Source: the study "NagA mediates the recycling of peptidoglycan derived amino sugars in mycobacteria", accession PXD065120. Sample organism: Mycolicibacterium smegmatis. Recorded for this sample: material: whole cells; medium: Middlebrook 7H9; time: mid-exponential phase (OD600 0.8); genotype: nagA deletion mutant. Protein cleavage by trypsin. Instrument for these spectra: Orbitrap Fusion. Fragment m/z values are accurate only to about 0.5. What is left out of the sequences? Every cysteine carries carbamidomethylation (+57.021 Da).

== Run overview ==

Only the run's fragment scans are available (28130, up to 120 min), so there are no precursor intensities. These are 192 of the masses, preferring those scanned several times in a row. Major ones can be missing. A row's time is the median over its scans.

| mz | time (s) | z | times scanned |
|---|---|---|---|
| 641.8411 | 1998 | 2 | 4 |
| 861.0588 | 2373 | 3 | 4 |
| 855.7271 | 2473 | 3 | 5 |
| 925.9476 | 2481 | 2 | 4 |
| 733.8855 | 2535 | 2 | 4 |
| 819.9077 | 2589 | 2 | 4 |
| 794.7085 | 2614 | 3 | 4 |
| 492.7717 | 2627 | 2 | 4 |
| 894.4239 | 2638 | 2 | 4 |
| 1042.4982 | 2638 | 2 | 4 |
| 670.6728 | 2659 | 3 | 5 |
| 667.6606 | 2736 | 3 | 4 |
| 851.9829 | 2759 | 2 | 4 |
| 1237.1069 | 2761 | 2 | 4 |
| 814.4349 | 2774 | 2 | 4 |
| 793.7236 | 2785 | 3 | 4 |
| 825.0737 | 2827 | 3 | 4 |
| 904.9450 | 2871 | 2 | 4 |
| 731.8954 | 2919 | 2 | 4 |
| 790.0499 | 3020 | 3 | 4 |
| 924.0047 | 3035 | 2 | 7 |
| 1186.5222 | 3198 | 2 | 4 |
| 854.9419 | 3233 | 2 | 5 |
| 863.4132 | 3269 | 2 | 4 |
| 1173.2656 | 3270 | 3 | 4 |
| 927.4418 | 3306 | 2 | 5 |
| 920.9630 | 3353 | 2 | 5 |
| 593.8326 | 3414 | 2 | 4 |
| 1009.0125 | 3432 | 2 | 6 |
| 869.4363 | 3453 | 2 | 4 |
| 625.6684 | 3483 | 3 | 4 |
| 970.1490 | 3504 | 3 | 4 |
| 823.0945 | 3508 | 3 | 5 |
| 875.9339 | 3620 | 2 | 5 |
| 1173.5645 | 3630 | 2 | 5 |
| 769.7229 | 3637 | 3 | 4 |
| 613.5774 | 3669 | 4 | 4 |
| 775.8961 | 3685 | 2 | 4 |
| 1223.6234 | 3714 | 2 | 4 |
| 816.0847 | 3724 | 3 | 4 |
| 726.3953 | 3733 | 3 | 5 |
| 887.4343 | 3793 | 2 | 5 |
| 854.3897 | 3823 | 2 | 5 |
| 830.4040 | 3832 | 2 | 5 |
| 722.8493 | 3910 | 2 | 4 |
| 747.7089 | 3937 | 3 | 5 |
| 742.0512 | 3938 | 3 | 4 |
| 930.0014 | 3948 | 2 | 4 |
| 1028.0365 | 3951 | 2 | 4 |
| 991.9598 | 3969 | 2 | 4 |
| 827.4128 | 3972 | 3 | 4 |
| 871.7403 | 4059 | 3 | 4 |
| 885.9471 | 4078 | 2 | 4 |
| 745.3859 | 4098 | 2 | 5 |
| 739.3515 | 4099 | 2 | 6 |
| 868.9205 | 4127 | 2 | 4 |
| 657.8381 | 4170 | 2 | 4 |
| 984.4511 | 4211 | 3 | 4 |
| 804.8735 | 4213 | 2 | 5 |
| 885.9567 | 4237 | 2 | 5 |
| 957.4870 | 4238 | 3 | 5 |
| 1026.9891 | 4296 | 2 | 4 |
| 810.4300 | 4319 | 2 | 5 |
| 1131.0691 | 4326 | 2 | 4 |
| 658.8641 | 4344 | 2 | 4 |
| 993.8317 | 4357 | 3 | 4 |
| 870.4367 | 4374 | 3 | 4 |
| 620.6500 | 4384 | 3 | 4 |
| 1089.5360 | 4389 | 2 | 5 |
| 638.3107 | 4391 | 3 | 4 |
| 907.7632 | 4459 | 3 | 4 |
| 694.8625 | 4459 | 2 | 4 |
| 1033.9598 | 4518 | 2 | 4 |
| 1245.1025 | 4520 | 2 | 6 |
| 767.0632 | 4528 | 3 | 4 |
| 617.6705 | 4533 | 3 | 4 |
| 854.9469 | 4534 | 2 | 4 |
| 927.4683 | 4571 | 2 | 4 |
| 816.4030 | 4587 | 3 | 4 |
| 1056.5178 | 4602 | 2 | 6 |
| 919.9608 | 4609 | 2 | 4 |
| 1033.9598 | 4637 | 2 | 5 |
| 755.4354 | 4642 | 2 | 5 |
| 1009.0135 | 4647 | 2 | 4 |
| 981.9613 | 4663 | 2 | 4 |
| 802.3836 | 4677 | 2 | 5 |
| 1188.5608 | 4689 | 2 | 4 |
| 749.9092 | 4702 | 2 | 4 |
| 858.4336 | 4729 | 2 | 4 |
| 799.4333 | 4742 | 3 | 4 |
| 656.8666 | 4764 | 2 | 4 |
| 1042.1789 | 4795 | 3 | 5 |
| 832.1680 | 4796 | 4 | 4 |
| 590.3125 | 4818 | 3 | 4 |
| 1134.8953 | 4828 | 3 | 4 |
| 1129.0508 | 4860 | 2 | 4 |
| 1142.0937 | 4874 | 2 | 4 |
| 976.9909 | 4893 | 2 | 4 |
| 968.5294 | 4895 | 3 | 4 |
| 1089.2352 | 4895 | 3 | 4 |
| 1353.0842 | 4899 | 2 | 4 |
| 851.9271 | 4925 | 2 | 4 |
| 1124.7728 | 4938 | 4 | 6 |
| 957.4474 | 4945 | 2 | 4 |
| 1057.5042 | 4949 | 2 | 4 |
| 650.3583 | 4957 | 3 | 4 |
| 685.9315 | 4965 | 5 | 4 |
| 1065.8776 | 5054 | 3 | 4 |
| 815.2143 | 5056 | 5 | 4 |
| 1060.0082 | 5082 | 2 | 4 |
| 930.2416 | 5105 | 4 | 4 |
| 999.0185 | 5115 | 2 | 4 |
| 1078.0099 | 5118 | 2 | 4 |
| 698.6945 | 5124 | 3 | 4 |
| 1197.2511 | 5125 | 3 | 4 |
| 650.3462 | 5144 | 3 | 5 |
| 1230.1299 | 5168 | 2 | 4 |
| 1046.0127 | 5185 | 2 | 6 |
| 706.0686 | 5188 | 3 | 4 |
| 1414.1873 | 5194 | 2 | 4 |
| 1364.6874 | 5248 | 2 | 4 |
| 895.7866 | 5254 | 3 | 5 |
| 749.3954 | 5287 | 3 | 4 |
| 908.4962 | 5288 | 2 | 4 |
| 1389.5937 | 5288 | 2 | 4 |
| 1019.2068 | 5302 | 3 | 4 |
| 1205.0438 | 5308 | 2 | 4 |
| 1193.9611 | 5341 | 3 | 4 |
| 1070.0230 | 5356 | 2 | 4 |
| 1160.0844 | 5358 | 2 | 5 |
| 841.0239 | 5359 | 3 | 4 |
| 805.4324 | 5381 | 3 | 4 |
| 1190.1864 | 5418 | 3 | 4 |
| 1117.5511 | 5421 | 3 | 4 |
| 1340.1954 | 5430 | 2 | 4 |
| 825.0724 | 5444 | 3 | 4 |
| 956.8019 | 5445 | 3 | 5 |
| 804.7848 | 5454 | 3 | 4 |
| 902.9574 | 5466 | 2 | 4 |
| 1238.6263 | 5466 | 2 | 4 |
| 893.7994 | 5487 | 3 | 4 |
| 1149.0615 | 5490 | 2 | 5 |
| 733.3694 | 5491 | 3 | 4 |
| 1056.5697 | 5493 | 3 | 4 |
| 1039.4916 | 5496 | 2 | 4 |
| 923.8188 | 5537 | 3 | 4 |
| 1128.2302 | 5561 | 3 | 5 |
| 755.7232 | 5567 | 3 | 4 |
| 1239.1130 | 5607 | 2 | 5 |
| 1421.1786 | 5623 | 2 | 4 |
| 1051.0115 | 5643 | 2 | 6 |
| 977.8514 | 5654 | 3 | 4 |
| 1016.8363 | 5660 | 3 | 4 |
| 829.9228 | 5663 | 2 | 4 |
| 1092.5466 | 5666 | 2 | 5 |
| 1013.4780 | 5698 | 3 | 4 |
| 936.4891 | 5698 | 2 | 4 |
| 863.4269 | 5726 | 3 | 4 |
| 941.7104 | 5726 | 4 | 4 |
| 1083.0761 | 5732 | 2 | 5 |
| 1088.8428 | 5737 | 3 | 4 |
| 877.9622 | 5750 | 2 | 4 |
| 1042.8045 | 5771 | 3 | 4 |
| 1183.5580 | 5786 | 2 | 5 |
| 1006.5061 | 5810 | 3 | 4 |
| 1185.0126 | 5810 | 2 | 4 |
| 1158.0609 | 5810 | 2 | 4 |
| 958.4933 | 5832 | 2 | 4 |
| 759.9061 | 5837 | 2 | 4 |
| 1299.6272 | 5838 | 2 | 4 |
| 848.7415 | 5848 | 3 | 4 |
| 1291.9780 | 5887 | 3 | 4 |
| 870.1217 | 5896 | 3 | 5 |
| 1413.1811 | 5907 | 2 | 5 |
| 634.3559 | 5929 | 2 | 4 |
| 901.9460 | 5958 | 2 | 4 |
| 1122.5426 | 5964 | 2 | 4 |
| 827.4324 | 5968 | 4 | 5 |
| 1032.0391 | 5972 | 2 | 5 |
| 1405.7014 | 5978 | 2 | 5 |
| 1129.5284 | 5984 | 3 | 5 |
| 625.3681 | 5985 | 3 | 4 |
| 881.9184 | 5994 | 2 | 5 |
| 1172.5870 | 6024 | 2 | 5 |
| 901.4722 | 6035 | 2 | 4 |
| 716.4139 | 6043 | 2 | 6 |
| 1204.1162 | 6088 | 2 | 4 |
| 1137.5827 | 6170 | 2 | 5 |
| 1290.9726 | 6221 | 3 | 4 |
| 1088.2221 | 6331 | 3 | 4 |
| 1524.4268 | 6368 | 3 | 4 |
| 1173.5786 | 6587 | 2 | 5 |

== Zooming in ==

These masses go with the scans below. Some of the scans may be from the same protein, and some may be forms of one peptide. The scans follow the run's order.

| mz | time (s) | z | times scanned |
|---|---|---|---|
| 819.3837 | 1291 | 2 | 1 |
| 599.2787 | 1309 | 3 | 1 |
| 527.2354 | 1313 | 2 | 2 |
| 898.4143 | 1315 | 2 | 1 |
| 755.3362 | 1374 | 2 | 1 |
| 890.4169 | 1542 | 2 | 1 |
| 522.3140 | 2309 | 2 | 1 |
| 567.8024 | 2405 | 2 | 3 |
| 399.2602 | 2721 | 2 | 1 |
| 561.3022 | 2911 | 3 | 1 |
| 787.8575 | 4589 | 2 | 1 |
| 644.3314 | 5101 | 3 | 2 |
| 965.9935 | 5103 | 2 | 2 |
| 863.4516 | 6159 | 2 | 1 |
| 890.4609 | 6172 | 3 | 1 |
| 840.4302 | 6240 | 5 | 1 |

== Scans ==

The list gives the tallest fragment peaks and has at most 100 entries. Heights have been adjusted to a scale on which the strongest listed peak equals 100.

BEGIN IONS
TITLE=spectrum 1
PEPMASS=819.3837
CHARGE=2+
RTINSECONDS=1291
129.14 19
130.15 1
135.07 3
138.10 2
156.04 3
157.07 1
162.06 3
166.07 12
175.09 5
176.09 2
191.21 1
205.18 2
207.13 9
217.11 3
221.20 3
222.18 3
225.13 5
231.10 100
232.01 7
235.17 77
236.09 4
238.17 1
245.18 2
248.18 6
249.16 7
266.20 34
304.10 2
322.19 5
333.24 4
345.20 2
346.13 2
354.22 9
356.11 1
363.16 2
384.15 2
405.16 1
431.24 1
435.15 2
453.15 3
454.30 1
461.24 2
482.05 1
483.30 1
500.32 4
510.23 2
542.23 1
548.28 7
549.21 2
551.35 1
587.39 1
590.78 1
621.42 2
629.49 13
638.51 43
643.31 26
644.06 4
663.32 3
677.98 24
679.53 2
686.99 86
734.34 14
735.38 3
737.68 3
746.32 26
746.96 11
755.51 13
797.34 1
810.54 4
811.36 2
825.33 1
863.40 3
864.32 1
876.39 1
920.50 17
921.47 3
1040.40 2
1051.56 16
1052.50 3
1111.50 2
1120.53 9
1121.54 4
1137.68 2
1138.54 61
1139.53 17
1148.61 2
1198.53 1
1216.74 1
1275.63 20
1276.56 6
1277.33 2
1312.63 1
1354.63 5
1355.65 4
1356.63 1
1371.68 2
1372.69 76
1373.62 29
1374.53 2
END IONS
Best match: KHPHSMGEWSQASR (confident)
Peak annotations:
y12^2 686.99
y12 1372.69
y10 1138.54
y11^2 638.51
b2 266.20
y12 13C 1373.62
y13-H2O^2 746.32
y12-H2O^2 677.98
y11 1275.63
y10 13C 1139.53
y8 920.50
y9 1051.56
y6 734.34
y11-H2O^2 629.49
y13^2 755.51
y10-H2O 1120.53
b2-NH3 249.16
y5 548.28
y11 13C 1276.56
b2-H2O 248.18
y1 175.09
y12-H2O 1354.63
p-H2O^2 810.54
b4 500.32
y3 333.24
y7 863.40
y9 13C 1052.50
y8 13C 921.47
y6 13C 735.38
b3-H2O 345.20
y2-NH3 245.18
b3 363.16
y4 461.24
y5 13C 549.21
y7 13C 864.32

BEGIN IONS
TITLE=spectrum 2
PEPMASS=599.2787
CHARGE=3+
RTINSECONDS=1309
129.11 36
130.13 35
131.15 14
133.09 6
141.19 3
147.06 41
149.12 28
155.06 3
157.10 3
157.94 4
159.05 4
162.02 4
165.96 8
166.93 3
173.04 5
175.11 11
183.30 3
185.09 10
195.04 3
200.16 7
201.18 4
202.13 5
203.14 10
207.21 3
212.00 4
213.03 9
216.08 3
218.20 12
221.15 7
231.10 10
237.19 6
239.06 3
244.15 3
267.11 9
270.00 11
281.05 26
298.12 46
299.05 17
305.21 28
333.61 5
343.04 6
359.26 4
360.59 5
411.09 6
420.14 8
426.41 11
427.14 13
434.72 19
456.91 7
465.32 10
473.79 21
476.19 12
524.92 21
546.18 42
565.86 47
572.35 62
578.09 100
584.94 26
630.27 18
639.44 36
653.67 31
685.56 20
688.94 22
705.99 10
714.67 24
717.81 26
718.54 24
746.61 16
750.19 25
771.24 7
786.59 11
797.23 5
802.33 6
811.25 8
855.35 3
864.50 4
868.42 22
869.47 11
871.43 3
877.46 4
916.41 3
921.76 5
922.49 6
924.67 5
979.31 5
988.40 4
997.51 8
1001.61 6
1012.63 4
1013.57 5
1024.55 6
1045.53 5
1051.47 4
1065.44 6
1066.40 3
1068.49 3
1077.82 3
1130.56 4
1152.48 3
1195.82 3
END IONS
Best match: CHEHRPELAM[Oxidation]VDSAK (confident)
Peak annotations:
b9^2 565.86
b2 298.12
y14^3 or b4-H2O 546.18
y1 147.06
y1-H2O 129.11
b10^2 639.44
y3 305.21
y13^2 750.19
b11^2 688.94
b7^2 473.79
y12^2 685.56
b10-H2O^2 630.27
b12^2 746.61
b3 427.14
y2 218.20
a2 270.00
y4 420.14
y2-H2O 200.16
a1 133.09
b9 1130.56

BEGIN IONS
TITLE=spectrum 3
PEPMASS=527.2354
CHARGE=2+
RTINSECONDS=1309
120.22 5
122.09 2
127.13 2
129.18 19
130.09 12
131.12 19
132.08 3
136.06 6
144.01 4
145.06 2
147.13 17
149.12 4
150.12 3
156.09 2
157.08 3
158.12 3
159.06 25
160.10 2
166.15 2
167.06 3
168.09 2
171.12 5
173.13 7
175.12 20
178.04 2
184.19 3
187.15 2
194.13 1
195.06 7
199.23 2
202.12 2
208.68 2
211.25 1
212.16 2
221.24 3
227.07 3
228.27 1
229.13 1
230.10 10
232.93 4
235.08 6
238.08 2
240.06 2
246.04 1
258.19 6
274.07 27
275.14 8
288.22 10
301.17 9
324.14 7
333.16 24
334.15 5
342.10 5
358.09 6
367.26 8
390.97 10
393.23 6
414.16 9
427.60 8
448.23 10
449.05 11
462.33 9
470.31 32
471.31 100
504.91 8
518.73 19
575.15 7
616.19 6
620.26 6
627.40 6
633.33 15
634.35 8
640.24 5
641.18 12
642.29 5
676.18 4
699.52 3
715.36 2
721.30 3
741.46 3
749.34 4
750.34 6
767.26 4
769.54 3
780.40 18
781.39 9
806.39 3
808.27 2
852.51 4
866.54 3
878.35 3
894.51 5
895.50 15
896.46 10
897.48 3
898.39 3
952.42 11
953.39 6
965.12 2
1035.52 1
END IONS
Best match: TGDFYHGEK (confident)
Peak annotations:
y4 470.31
b3 274.07
b2 159.06
y3 333.16
a2 131.12
y1-H2O 129.18
y6 780.40
y1 147.13
y7 895.50
y5 633.33
y8 952.42
y7^2 448.23
y7 13C 896.46
y6^2 390.97
y6 13C 781.39
y5 13C 634.35
a4 393.23
y2-H2O 258.19
imm Y 136.06
a7 750.34
y8 13C 953.39
imm F 120.22
y7-NH3 878.35
b6 721.30

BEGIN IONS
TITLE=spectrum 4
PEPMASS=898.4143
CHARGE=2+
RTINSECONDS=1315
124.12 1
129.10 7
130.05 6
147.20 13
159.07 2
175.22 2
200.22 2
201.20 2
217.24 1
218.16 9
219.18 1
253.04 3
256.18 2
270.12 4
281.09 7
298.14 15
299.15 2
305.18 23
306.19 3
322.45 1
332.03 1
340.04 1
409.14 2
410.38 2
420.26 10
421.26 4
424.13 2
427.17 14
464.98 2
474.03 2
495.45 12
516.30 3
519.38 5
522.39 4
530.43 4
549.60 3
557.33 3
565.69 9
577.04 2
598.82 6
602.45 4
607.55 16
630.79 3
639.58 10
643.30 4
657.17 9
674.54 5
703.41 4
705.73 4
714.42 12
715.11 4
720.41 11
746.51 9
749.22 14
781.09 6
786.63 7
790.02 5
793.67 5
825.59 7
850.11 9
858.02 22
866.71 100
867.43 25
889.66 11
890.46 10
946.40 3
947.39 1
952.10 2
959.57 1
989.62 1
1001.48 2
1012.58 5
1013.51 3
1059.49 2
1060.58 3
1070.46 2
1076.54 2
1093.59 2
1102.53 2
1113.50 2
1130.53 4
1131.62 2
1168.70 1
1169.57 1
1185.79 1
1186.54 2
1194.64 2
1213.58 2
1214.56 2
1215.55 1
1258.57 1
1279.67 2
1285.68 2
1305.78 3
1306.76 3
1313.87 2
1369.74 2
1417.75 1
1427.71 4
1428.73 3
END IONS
The same neutral mass as scan 2, at another charge and at about the same time. Shared peaks include that scan's b3, b9, b10^2, b12^2, y1, y2, y3 and y4.
Best match: CHEHRPELAM[Oxidation]VDSAK (confident)
Peak annotations:
y3 305.18
b2 298.14
b3 427.17
y1 147.20
p-H2O^2 889.66
b5 720.41
y4 420.26
b10^2 639.58
y2 218.16
b12^2 746.51
b2-NH3 281.09
y1-H2O 129.10
y5 519.38
b9 1130.53
b5-NH3 703.41
a2 270.12
b7 946.40
y2-H2O 200.22
y11-H2O 1214.56
b9-NH3 1113.50
b9 13C 1131.62
b7 13C 947.39

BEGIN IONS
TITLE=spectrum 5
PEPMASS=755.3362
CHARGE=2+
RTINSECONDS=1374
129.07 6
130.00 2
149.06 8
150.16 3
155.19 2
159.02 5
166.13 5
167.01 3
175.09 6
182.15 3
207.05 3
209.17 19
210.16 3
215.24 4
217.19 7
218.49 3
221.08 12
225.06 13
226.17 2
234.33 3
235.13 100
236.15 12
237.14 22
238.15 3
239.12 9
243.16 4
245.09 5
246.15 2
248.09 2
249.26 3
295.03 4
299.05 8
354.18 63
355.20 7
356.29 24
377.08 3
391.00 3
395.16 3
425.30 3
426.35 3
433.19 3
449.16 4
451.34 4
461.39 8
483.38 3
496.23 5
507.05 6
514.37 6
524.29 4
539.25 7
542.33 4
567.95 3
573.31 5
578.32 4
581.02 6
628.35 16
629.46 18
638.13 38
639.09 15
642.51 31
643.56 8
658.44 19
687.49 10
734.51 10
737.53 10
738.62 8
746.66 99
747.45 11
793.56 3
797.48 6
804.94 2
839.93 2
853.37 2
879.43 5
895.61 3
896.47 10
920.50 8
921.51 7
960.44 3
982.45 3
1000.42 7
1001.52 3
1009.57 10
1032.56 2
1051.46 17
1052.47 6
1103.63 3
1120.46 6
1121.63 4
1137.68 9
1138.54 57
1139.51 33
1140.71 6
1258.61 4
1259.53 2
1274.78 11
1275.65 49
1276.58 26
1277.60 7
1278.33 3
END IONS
Relative to scan 1, the neutral mass is about 128.10 Da lighter. Shared peaks include that scan's y1, y6, y8, y9, y10, y11 and y11^2. Shifted by that mass: scan 1's b3 to 235.13 (b2 here).
Best match: HPHSMGEWSQASR (confident)
Peak annotations:
b2 235.13
p-H2O^2 746.66
b3-H2O 354.18
y10 1138.54
y11 1275.65
y11^2 638.13
y10 13C 1139.51
y11 13C 1276.58
y9 1051.46
y6 734.51
y8 920.50
b2-H2O 217.19
y10-H2O 1120.46
y9 13C 1052.47
y1 175.09
y10-H2O 13C 1121.63
y11-NH3 1258.61
y11-NH3 13C 1259.53

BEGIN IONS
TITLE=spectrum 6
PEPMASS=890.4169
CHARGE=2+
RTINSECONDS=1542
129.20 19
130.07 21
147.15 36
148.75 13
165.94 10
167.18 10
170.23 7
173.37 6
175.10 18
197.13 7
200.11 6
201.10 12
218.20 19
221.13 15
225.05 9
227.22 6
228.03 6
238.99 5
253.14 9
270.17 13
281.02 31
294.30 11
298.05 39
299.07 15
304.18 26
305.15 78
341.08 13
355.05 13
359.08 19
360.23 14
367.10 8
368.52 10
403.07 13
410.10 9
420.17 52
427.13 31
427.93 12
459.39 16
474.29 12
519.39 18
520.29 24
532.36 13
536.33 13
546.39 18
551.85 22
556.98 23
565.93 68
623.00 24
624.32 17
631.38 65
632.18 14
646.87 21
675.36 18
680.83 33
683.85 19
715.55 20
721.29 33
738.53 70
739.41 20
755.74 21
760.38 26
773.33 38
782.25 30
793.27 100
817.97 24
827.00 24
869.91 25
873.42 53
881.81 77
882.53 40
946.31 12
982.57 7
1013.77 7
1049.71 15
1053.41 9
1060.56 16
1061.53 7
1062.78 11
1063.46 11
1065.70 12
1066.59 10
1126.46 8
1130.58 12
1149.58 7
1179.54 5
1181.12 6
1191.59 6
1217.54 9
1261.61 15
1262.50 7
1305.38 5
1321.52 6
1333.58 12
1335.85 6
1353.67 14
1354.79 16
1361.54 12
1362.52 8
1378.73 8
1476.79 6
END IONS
Compared with scan 4, this peptide measures about 15.99 Da lighter. The peaks in common include scan 4's b3, b7, b9, y1, y2, y3, y4 and y5. Moved by the same mass, divided by the ion's charge: that scan's b10^2 to 631.38, b12^2 to 738.53.
Best match: CHEHRPELAMVDSAK (confident)
Peak annotations:
y3 305.15
p-H2O^2 881.81
b12^2 738.53
b9^2 565.93
b10^2 631.38
y4 420.17
b2 298.05
y1 147.15
y7 721.29
b11^2 680.83
b3 427.13
y1-NH3 130.07
y2 218.20
y5 519.39
y10 1060.56
b10 1261.61
y12 1353.67
a2 270.17
b9 1130.58
y2-NH3 201.10
b7 946.31
b10 13C 1262.50
y10 13C 1061.53
y2-H2O 200.11

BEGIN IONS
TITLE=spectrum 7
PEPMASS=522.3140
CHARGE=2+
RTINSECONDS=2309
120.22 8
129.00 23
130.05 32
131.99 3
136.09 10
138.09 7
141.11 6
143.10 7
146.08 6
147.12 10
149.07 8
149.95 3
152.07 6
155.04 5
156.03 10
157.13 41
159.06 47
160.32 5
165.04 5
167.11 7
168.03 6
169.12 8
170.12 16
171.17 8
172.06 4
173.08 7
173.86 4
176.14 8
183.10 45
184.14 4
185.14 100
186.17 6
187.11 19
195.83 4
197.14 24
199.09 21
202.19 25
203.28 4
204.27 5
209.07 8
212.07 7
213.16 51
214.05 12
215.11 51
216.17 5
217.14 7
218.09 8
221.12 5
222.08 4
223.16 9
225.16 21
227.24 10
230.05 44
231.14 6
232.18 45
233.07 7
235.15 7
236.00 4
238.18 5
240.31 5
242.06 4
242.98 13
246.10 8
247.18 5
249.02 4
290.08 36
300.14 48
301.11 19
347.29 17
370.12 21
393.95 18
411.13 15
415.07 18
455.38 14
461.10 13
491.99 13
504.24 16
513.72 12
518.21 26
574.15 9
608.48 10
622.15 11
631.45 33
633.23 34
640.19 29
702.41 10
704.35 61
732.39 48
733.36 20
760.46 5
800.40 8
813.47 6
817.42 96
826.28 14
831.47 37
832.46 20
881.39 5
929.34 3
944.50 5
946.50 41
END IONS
Best match: VLVTGAGITGR (confident)
Peak annotations:
a2 185.14
b2 213.16
y8 732.39
y2 232.18
y1-H2O 157.13
y9 831.47
y7 631.45
y8 13C 733.36
y9 13C 832.46
y9-H2O 813.47
y10 944.50

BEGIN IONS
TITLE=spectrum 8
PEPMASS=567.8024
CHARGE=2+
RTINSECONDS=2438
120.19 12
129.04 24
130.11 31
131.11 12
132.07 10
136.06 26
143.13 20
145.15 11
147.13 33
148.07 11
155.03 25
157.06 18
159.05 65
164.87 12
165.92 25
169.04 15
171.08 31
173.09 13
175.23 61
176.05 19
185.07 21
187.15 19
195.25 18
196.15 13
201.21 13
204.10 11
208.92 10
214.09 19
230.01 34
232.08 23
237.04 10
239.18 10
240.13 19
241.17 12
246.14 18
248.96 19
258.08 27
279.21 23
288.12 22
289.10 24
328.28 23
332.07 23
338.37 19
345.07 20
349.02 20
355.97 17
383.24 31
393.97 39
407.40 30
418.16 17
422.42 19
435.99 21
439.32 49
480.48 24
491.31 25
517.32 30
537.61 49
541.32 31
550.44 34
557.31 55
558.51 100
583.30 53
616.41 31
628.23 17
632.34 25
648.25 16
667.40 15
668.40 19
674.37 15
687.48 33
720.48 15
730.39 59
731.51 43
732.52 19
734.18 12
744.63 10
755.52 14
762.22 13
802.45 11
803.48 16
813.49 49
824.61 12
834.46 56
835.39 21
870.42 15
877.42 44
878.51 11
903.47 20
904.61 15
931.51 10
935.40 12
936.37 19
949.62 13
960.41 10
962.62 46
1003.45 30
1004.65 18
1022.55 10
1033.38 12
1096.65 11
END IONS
Best match: TGVM[Oxidation]FSLHVK (confident)
Peak annotations:
p-H2O^2 558.51
b2 159.05
y6 730.39
y5 583.30
y7^2 439.32
y7 877.42
a3 230.01
y1 147.13
y3 383.24
y9^2 517.32
b3 258.08
y1-H2O 129.04
b3-H2O 240.13
y2 246.14
y9 1033.38
imm F 120.19
y7 13C 878.51

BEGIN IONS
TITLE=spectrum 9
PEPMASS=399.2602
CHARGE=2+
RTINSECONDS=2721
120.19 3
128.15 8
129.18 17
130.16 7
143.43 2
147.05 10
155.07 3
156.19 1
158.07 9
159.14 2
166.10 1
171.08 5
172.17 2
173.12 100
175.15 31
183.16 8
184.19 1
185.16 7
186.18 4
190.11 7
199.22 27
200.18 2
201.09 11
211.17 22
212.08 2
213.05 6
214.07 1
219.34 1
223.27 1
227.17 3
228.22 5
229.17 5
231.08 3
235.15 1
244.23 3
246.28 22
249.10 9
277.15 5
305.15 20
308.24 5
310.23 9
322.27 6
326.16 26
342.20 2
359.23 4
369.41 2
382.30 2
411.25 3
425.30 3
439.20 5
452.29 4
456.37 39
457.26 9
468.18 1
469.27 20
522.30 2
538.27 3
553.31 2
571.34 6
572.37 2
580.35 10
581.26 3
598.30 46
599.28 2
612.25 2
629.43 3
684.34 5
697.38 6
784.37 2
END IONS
Best match: IIDPLVK (confident)
Peak annotations:
y4 456.37
a2 199.22
y2 246.28
y1-H2O 129.18
y1 147.05
y4 13C 457.26
y5 571.34
y2-H2O 228.22
y6 684.34
y3 359.23
b2 227.17
y5 13C 572.37

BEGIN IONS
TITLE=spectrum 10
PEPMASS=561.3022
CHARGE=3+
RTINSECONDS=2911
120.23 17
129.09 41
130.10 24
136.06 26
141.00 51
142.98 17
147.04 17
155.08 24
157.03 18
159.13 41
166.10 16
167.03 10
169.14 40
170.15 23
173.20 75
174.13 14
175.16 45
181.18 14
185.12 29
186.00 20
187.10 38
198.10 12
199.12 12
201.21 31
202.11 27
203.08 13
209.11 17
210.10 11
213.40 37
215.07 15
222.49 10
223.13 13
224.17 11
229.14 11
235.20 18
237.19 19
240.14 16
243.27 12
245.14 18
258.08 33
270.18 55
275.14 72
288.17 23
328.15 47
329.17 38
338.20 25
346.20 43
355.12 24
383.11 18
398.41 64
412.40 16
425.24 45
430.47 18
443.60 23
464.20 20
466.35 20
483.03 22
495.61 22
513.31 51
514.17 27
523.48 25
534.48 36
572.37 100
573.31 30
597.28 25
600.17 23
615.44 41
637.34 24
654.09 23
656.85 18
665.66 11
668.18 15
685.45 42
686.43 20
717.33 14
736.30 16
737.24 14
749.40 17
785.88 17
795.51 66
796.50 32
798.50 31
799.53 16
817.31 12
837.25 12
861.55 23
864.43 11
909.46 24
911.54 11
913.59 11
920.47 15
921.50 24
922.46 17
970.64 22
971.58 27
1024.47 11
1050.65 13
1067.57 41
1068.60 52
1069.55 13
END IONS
Best match: HHAPATPGDLLFHLR (confident)
Peak annotations:
y4 572.37
b2 275.14
y2-H2O 270.18
b3-H2O 328.15
y3 425.24
y1 175.16
b3 346.20
y5 685.45
b6 615.44
y9 1067.57
y9^2 534.48
y6 798.50
y4 13C 573.31
b6-H2O 597.28
y2 288.17
y8 970.64
y5 13C 686.43
imm F 120.23
y6 13C 799.53
y7 913.59

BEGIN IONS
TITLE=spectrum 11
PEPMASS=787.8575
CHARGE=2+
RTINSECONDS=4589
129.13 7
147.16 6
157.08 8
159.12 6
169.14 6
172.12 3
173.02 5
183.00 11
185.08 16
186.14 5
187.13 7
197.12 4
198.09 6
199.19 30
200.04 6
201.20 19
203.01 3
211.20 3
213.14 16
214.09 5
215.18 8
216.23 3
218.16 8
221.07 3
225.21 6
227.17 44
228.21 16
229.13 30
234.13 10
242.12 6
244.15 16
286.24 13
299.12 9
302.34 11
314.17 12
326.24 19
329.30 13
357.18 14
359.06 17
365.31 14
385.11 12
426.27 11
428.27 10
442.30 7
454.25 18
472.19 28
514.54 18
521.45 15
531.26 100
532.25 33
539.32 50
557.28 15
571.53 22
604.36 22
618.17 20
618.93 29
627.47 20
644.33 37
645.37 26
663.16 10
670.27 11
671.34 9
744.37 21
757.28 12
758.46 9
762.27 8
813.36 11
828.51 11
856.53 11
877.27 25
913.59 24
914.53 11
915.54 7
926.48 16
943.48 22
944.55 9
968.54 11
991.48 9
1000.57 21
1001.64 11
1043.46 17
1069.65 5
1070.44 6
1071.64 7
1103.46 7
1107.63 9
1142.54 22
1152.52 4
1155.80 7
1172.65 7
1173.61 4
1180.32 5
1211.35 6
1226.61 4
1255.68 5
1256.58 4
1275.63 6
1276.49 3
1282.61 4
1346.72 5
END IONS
Best match: LDAGDIIDSM[Oxidation]YMSK (fairly confident) or LDAGDIIDSMYM[Oxidation]SK (doubtful)
The doubt is over which residue is modified.
Peak annotations (best match):
b2 229.13
b5 472.19
y7 877.27
y6-H2O 744.37
a2 201.20
b5-H2O 454.25
a6 557.28
y3 365.31
b4 357.18
a4 329.30
b8 813.36
y2 234.13
y6 762.27
y9 1103.46
y1-H2O 129.13
y1 147.16
y11 1275.63
y12 1346.72
y11 13C 1276.49
b2-H2O 211.20

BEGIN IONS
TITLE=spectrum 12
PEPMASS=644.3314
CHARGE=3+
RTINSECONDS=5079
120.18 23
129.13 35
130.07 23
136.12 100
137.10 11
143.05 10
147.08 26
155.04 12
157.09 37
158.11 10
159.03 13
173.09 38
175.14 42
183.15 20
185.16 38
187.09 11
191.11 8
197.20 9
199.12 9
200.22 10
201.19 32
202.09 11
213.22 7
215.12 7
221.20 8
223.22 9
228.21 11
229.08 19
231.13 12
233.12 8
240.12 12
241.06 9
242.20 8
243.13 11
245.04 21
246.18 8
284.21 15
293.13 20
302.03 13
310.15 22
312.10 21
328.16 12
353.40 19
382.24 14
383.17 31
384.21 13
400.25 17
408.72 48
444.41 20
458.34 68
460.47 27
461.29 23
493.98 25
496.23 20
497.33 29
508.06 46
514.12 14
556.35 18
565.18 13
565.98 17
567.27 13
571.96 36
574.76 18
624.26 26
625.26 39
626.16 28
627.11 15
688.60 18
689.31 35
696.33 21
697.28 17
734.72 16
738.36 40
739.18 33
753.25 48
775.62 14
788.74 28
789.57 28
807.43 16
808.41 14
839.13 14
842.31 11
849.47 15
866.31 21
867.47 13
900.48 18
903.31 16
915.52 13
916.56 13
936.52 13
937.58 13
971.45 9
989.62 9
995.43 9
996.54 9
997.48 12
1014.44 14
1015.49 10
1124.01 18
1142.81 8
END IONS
Best match: KALIAFYEEQIEDAYK (confident)
Peak annotations:
imm Y 136.12
y12^2 753.25
y6 738.36
y5 625.26
b3^2 157.09
y1-H2O 129.13
b5 497.33
y1 147.08
imm F 120.18
y2 310.15
y7 or y14^2 866.31
y4 496.23
b2-NH3 183.15
b7 807.43
b8 936.52
b2 200.22
y8 995.43
y3^2 191.11

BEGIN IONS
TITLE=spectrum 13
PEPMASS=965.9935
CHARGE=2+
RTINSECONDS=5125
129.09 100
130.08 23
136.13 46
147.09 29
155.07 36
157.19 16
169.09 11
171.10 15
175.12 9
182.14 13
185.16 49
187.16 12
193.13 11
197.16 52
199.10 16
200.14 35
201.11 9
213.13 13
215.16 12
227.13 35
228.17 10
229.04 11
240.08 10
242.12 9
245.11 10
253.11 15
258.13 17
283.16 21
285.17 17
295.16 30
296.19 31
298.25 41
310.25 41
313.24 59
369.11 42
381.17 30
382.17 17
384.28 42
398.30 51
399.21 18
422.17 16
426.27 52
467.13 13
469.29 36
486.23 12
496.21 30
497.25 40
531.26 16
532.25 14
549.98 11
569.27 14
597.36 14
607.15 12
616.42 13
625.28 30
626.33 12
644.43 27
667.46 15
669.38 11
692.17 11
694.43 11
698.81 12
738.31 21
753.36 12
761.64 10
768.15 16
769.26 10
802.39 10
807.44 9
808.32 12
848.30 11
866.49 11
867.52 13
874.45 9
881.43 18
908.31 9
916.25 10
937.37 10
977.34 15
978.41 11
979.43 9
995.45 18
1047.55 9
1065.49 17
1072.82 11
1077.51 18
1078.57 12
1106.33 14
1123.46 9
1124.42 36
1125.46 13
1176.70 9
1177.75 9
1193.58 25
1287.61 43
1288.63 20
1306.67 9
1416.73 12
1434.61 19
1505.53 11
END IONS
The same neutral mass as scan 12, at another charge. Recurring here: that scan's b7, y1, y2, y4, y5, y6, y8 and y12^2.
Best match: KALIAFYEEQIEDAYK (confident)
Peak annotations:
y1-H2O 129.09
b3 313.24
b4 426.27
a4 398.30
imm Y 136.13
y10 1287.61
y2 310.25
b5 497.25
y9 1124.42
b2 200.14
b3-NH3 296.19
y5 625.28
b3-H2O 295.16
y4 496.21
y3 381.17
y1 147.09
b6 644.43
b10 1193.58
y6 738.31
y10 13C 1288.63
y11 1434.61
y8 995.45
b9 1065.49
a3 285.17
b2-H2O 182.14
y9 13C 1125.46
a6 616.42
y12^2 753.36
y12 1505.53
y7 or y14^2 866.49
b7 807.44
b11 1306.67
b9-H2O 1047.55

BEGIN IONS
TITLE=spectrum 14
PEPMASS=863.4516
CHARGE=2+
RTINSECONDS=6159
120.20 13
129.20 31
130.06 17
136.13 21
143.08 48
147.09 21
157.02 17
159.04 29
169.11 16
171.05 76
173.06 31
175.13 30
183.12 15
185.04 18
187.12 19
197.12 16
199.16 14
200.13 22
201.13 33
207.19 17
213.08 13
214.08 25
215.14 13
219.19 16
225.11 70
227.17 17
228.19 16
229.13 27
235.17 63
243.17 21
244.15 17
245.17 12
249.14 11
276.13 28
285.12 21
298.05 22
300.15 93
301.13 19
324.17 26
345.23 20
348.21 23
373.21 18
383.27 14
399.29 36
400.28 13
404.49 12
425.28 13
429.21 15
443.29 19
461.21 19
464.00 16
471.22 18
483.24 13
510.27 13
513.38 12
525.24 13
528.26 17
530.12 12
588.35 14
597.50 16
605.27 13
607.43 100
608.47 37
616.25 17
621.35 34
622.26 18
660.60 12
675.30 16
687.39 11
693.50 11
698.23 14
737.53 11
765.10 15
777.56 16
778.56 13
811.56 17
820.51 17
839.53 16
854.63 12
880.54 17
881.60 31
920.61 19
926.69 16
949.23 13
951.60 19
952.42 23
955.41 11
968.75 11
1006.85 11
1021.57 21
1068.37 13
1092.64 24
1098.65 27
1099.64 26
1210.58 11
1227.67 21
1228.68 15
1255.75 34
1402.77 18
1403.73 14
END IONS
Best match: HSVFYATALDYLLGR (confident)
Peak annotations:
b2 225.11
y5 621.35
y11 1255.75
y1 175.13
b3 324.17
y10 1092.64
y9 1021.57
imm Y 136.13
y3 345.23
y8 920.61
a4 443.29
y12 1402.77
y5 13C 622.26
b4 471.22
b5-H2O 616.25
b2-H2O 207.19
a2 197.12
y12 13C 1403.73
y7^2 425.28
imm F 120.20
p-H2O^2 854.63
b6-H2O 687.39

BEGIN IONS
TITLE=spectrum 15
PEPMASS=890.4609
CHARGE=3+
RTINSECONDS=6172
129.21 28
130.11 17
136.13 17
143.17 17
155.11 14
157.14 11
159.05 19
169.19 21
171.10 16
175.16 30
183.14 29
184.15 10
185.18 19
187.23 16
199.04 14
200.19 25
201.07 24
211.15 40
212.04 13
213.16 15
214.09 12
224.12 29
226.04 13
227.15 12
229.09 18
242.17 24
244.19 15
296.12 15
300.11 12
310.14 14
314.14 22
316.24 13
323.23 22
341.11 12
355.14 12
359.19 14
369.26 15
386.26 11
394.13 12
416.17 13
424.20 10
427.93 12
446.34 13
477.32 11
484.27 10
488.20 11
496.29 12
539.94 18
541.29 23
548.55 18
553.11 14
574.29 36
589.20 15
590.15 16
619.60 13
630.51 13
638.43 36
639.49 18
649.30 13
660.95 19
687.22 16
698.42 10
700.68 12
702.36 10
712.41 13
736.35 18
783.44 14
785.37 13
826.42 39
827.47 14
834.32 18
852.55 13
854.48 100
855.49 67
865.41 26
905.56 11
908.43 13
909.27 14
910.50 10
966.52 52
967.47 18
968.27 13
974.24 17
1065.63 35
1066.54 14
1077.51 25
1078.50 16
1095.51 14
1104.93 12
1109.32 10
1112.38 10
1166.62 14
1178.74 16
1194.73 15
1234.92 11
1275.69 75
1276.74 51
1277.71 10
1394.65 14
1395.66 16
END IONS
Best match: RPSWNAAAPGSVAEPLVTEFTEALR (confident)
Peak annotations:
b8 854.48
y11 1275.69
b8 13C 855.49
y8 966.52
y11 13C 1276.74
a8 826.42
y11^2 638.43
y9 1065.63
y1 175.16
y7 865.41
b11-H2O 1077.51
b3-H2O 323.23
imm W 159.05
y8 13C 967.47
y6 736.35
b3^2 171.10
y10 1178.74
b12 1194.73
y3 359.19
b14 1394.65
b11 1095.51
b7 783.44
y9 13C 1066.54
b6 712.41
b17^2 852.55
y17^2 908.43
b8^2 427.93
y1-H2O 157.14
y4 488.20

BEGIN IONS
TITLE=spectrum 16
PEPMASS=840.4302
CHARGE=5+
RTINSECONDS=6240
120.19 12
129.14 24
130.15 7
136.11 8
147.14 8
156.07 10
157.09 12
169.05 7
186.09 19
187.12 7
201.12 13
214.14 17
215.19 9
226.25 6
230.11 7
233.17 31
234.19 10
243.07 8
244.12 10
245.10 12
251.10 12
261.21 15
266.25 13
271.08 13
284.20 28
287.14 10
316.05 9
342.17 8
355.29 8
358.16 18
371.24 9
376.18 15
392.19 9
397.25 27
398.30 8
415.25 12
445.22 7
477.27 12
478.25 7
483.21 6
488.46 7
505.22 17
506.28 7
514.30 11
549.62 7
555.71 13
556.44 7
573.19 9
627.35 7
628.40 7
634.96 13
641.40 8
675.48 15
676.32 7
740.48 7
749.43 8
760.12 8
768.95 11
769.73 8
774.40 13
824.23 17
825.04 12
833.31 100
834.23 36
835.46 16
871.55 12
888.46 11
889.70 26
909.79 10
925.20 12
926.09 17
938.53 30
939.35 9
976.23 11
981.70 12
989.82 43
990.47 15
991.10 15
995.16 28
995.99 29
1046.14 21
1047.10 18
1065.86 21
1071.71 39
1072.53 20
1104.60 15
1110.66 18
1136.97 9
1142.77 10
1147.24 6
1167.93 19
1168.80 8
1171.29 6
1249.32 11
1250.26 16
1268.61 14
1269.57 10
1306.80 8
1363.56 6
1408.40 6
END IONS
Best match: LFDELGVNVNNGLSDLYDKIEALPASQ[Deamidated]REEIIEDLHK (tentative) or LFDELGVNVNN[Deamidated]GLSDLYDKIEALPASQREEIIEDLHK (doubtful)
The doubt is over which residue is modified.
Peak annotations (best match):
y14^2 or y21^3 833.31
b18^2 989.82
y28^3 1071.71
a2 233.17
y24^3 938.53
y2 284.20
y3 397.25
y1-H2O 129.14
b3-H2O 358.16
b20^2 or y19^2 1110.66
b4 505.22
b2 261.21
b6 675.48
b3 376.18
b7 774.40
y2-H2O 266.25
imm F 120.19
a4 477.27
b8 888.46
y23^3 909.79
y12^2 749.43
y3 13C 398.30
imm Y 136.11
b2-H2O 243.07
y1 147.14
b4 13C 506.28
b6 13C 676.32
y23^2 1363.56

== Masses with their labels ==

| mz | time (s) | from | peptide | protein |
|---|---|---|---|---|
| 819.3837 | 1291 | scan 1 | KHPHSMGEWSQASR | Isocitrate dehydrogenase [NADP] (A0QSZ3) |
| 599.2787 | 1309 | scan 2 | CHEHRPELAM[Oxidation]VDSAK | Isocitrate dehydrogenase [NADP] (A0QSZ3) |
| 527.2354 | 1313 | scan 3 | TGDFYHGEK | Isocitrate dehydrogenase [NADP] (A0QSZ3) |
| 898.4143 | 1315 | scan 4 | CHEHRPELAM[Oxidation]VDSAK | Isocitrate dehydrogenase [NADP] (A0QSZ3) |
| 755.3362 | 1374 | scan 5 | HPHSMGEWSQASR | Isocitrate dehydrogenase [NADP] (A0QSZ3) |
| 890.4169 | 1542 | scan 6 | CHEHRPELAMVDSAK | Isocitrate dehydrogenase [NADP] (A0QSZ3) |
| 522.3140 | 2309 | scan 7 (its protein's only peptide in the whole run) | VLVTGAGITGR | murD (rests on one peptide) |
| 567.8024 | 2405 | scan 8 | TGVM[Oxidation]FSLHVK | Isocitrate dehydrogenase [NADP] (A0QSZ3) |
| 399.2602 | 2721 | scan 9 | IIDPLVK | Isochorismatase hydrolase (I7FHV7) |
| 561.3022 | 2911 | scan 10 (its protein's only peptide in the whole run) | HHAPATPGDLLFHLR | Dyp-type peroxidase (I7GEX3) (rests on one peptide) |
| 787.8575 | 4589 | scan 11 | LDAGDIIDSM[Oxidation]YMSK (site uncertain) | Isocitrate dehydrogenase [NADP] (A0QSZ3) |
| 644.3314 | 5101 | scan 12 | KALIAFYEEQIEDAYK | Isocitrate dehydrogenase [NADP] (A0QSZ3) |
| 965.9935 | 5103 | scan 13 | KALIAFYEEQIEDAYK | Isocitrate dehydrogenase [NADP] (A0QSZ3) |
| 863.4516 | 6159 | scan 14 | HSVFYATALDYLLGR | Isochorismatase hydrolase (I7FHV7) |
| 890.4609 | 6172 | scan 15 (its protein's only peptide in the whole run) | RPSWNAAAPGSVAEPLVTEFTEALR | dtd (rests on one peptide) |
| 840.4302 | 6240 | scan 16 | LFDELGVNVNNGLSDLYDKIEALPASQ[Deamidated]REEIIEDLHK (uncertain) | Isocitrate dehydrogenase [NADP] (A0QSZ3), if the peptide is right |

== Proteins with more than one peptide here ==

- Scans 1, 2, 3, 4, 5, 6, 8, 11, 12 and 13: 7 peptides of Isocitrate dehydrogenase [NADP] (MSMEG_1654, A0QSZ3). These scans cover residues 159-172, 180-188, 218-257 and 324-338 of its 743 residues. Scan 16 may belong here too.
- Scans 9 and 14: 2 peptides of Isochorismatase hydrolase (MSMEI_4501, I7FHV7). These scans cover residues 30-36 and 96-110 of its 179 residues.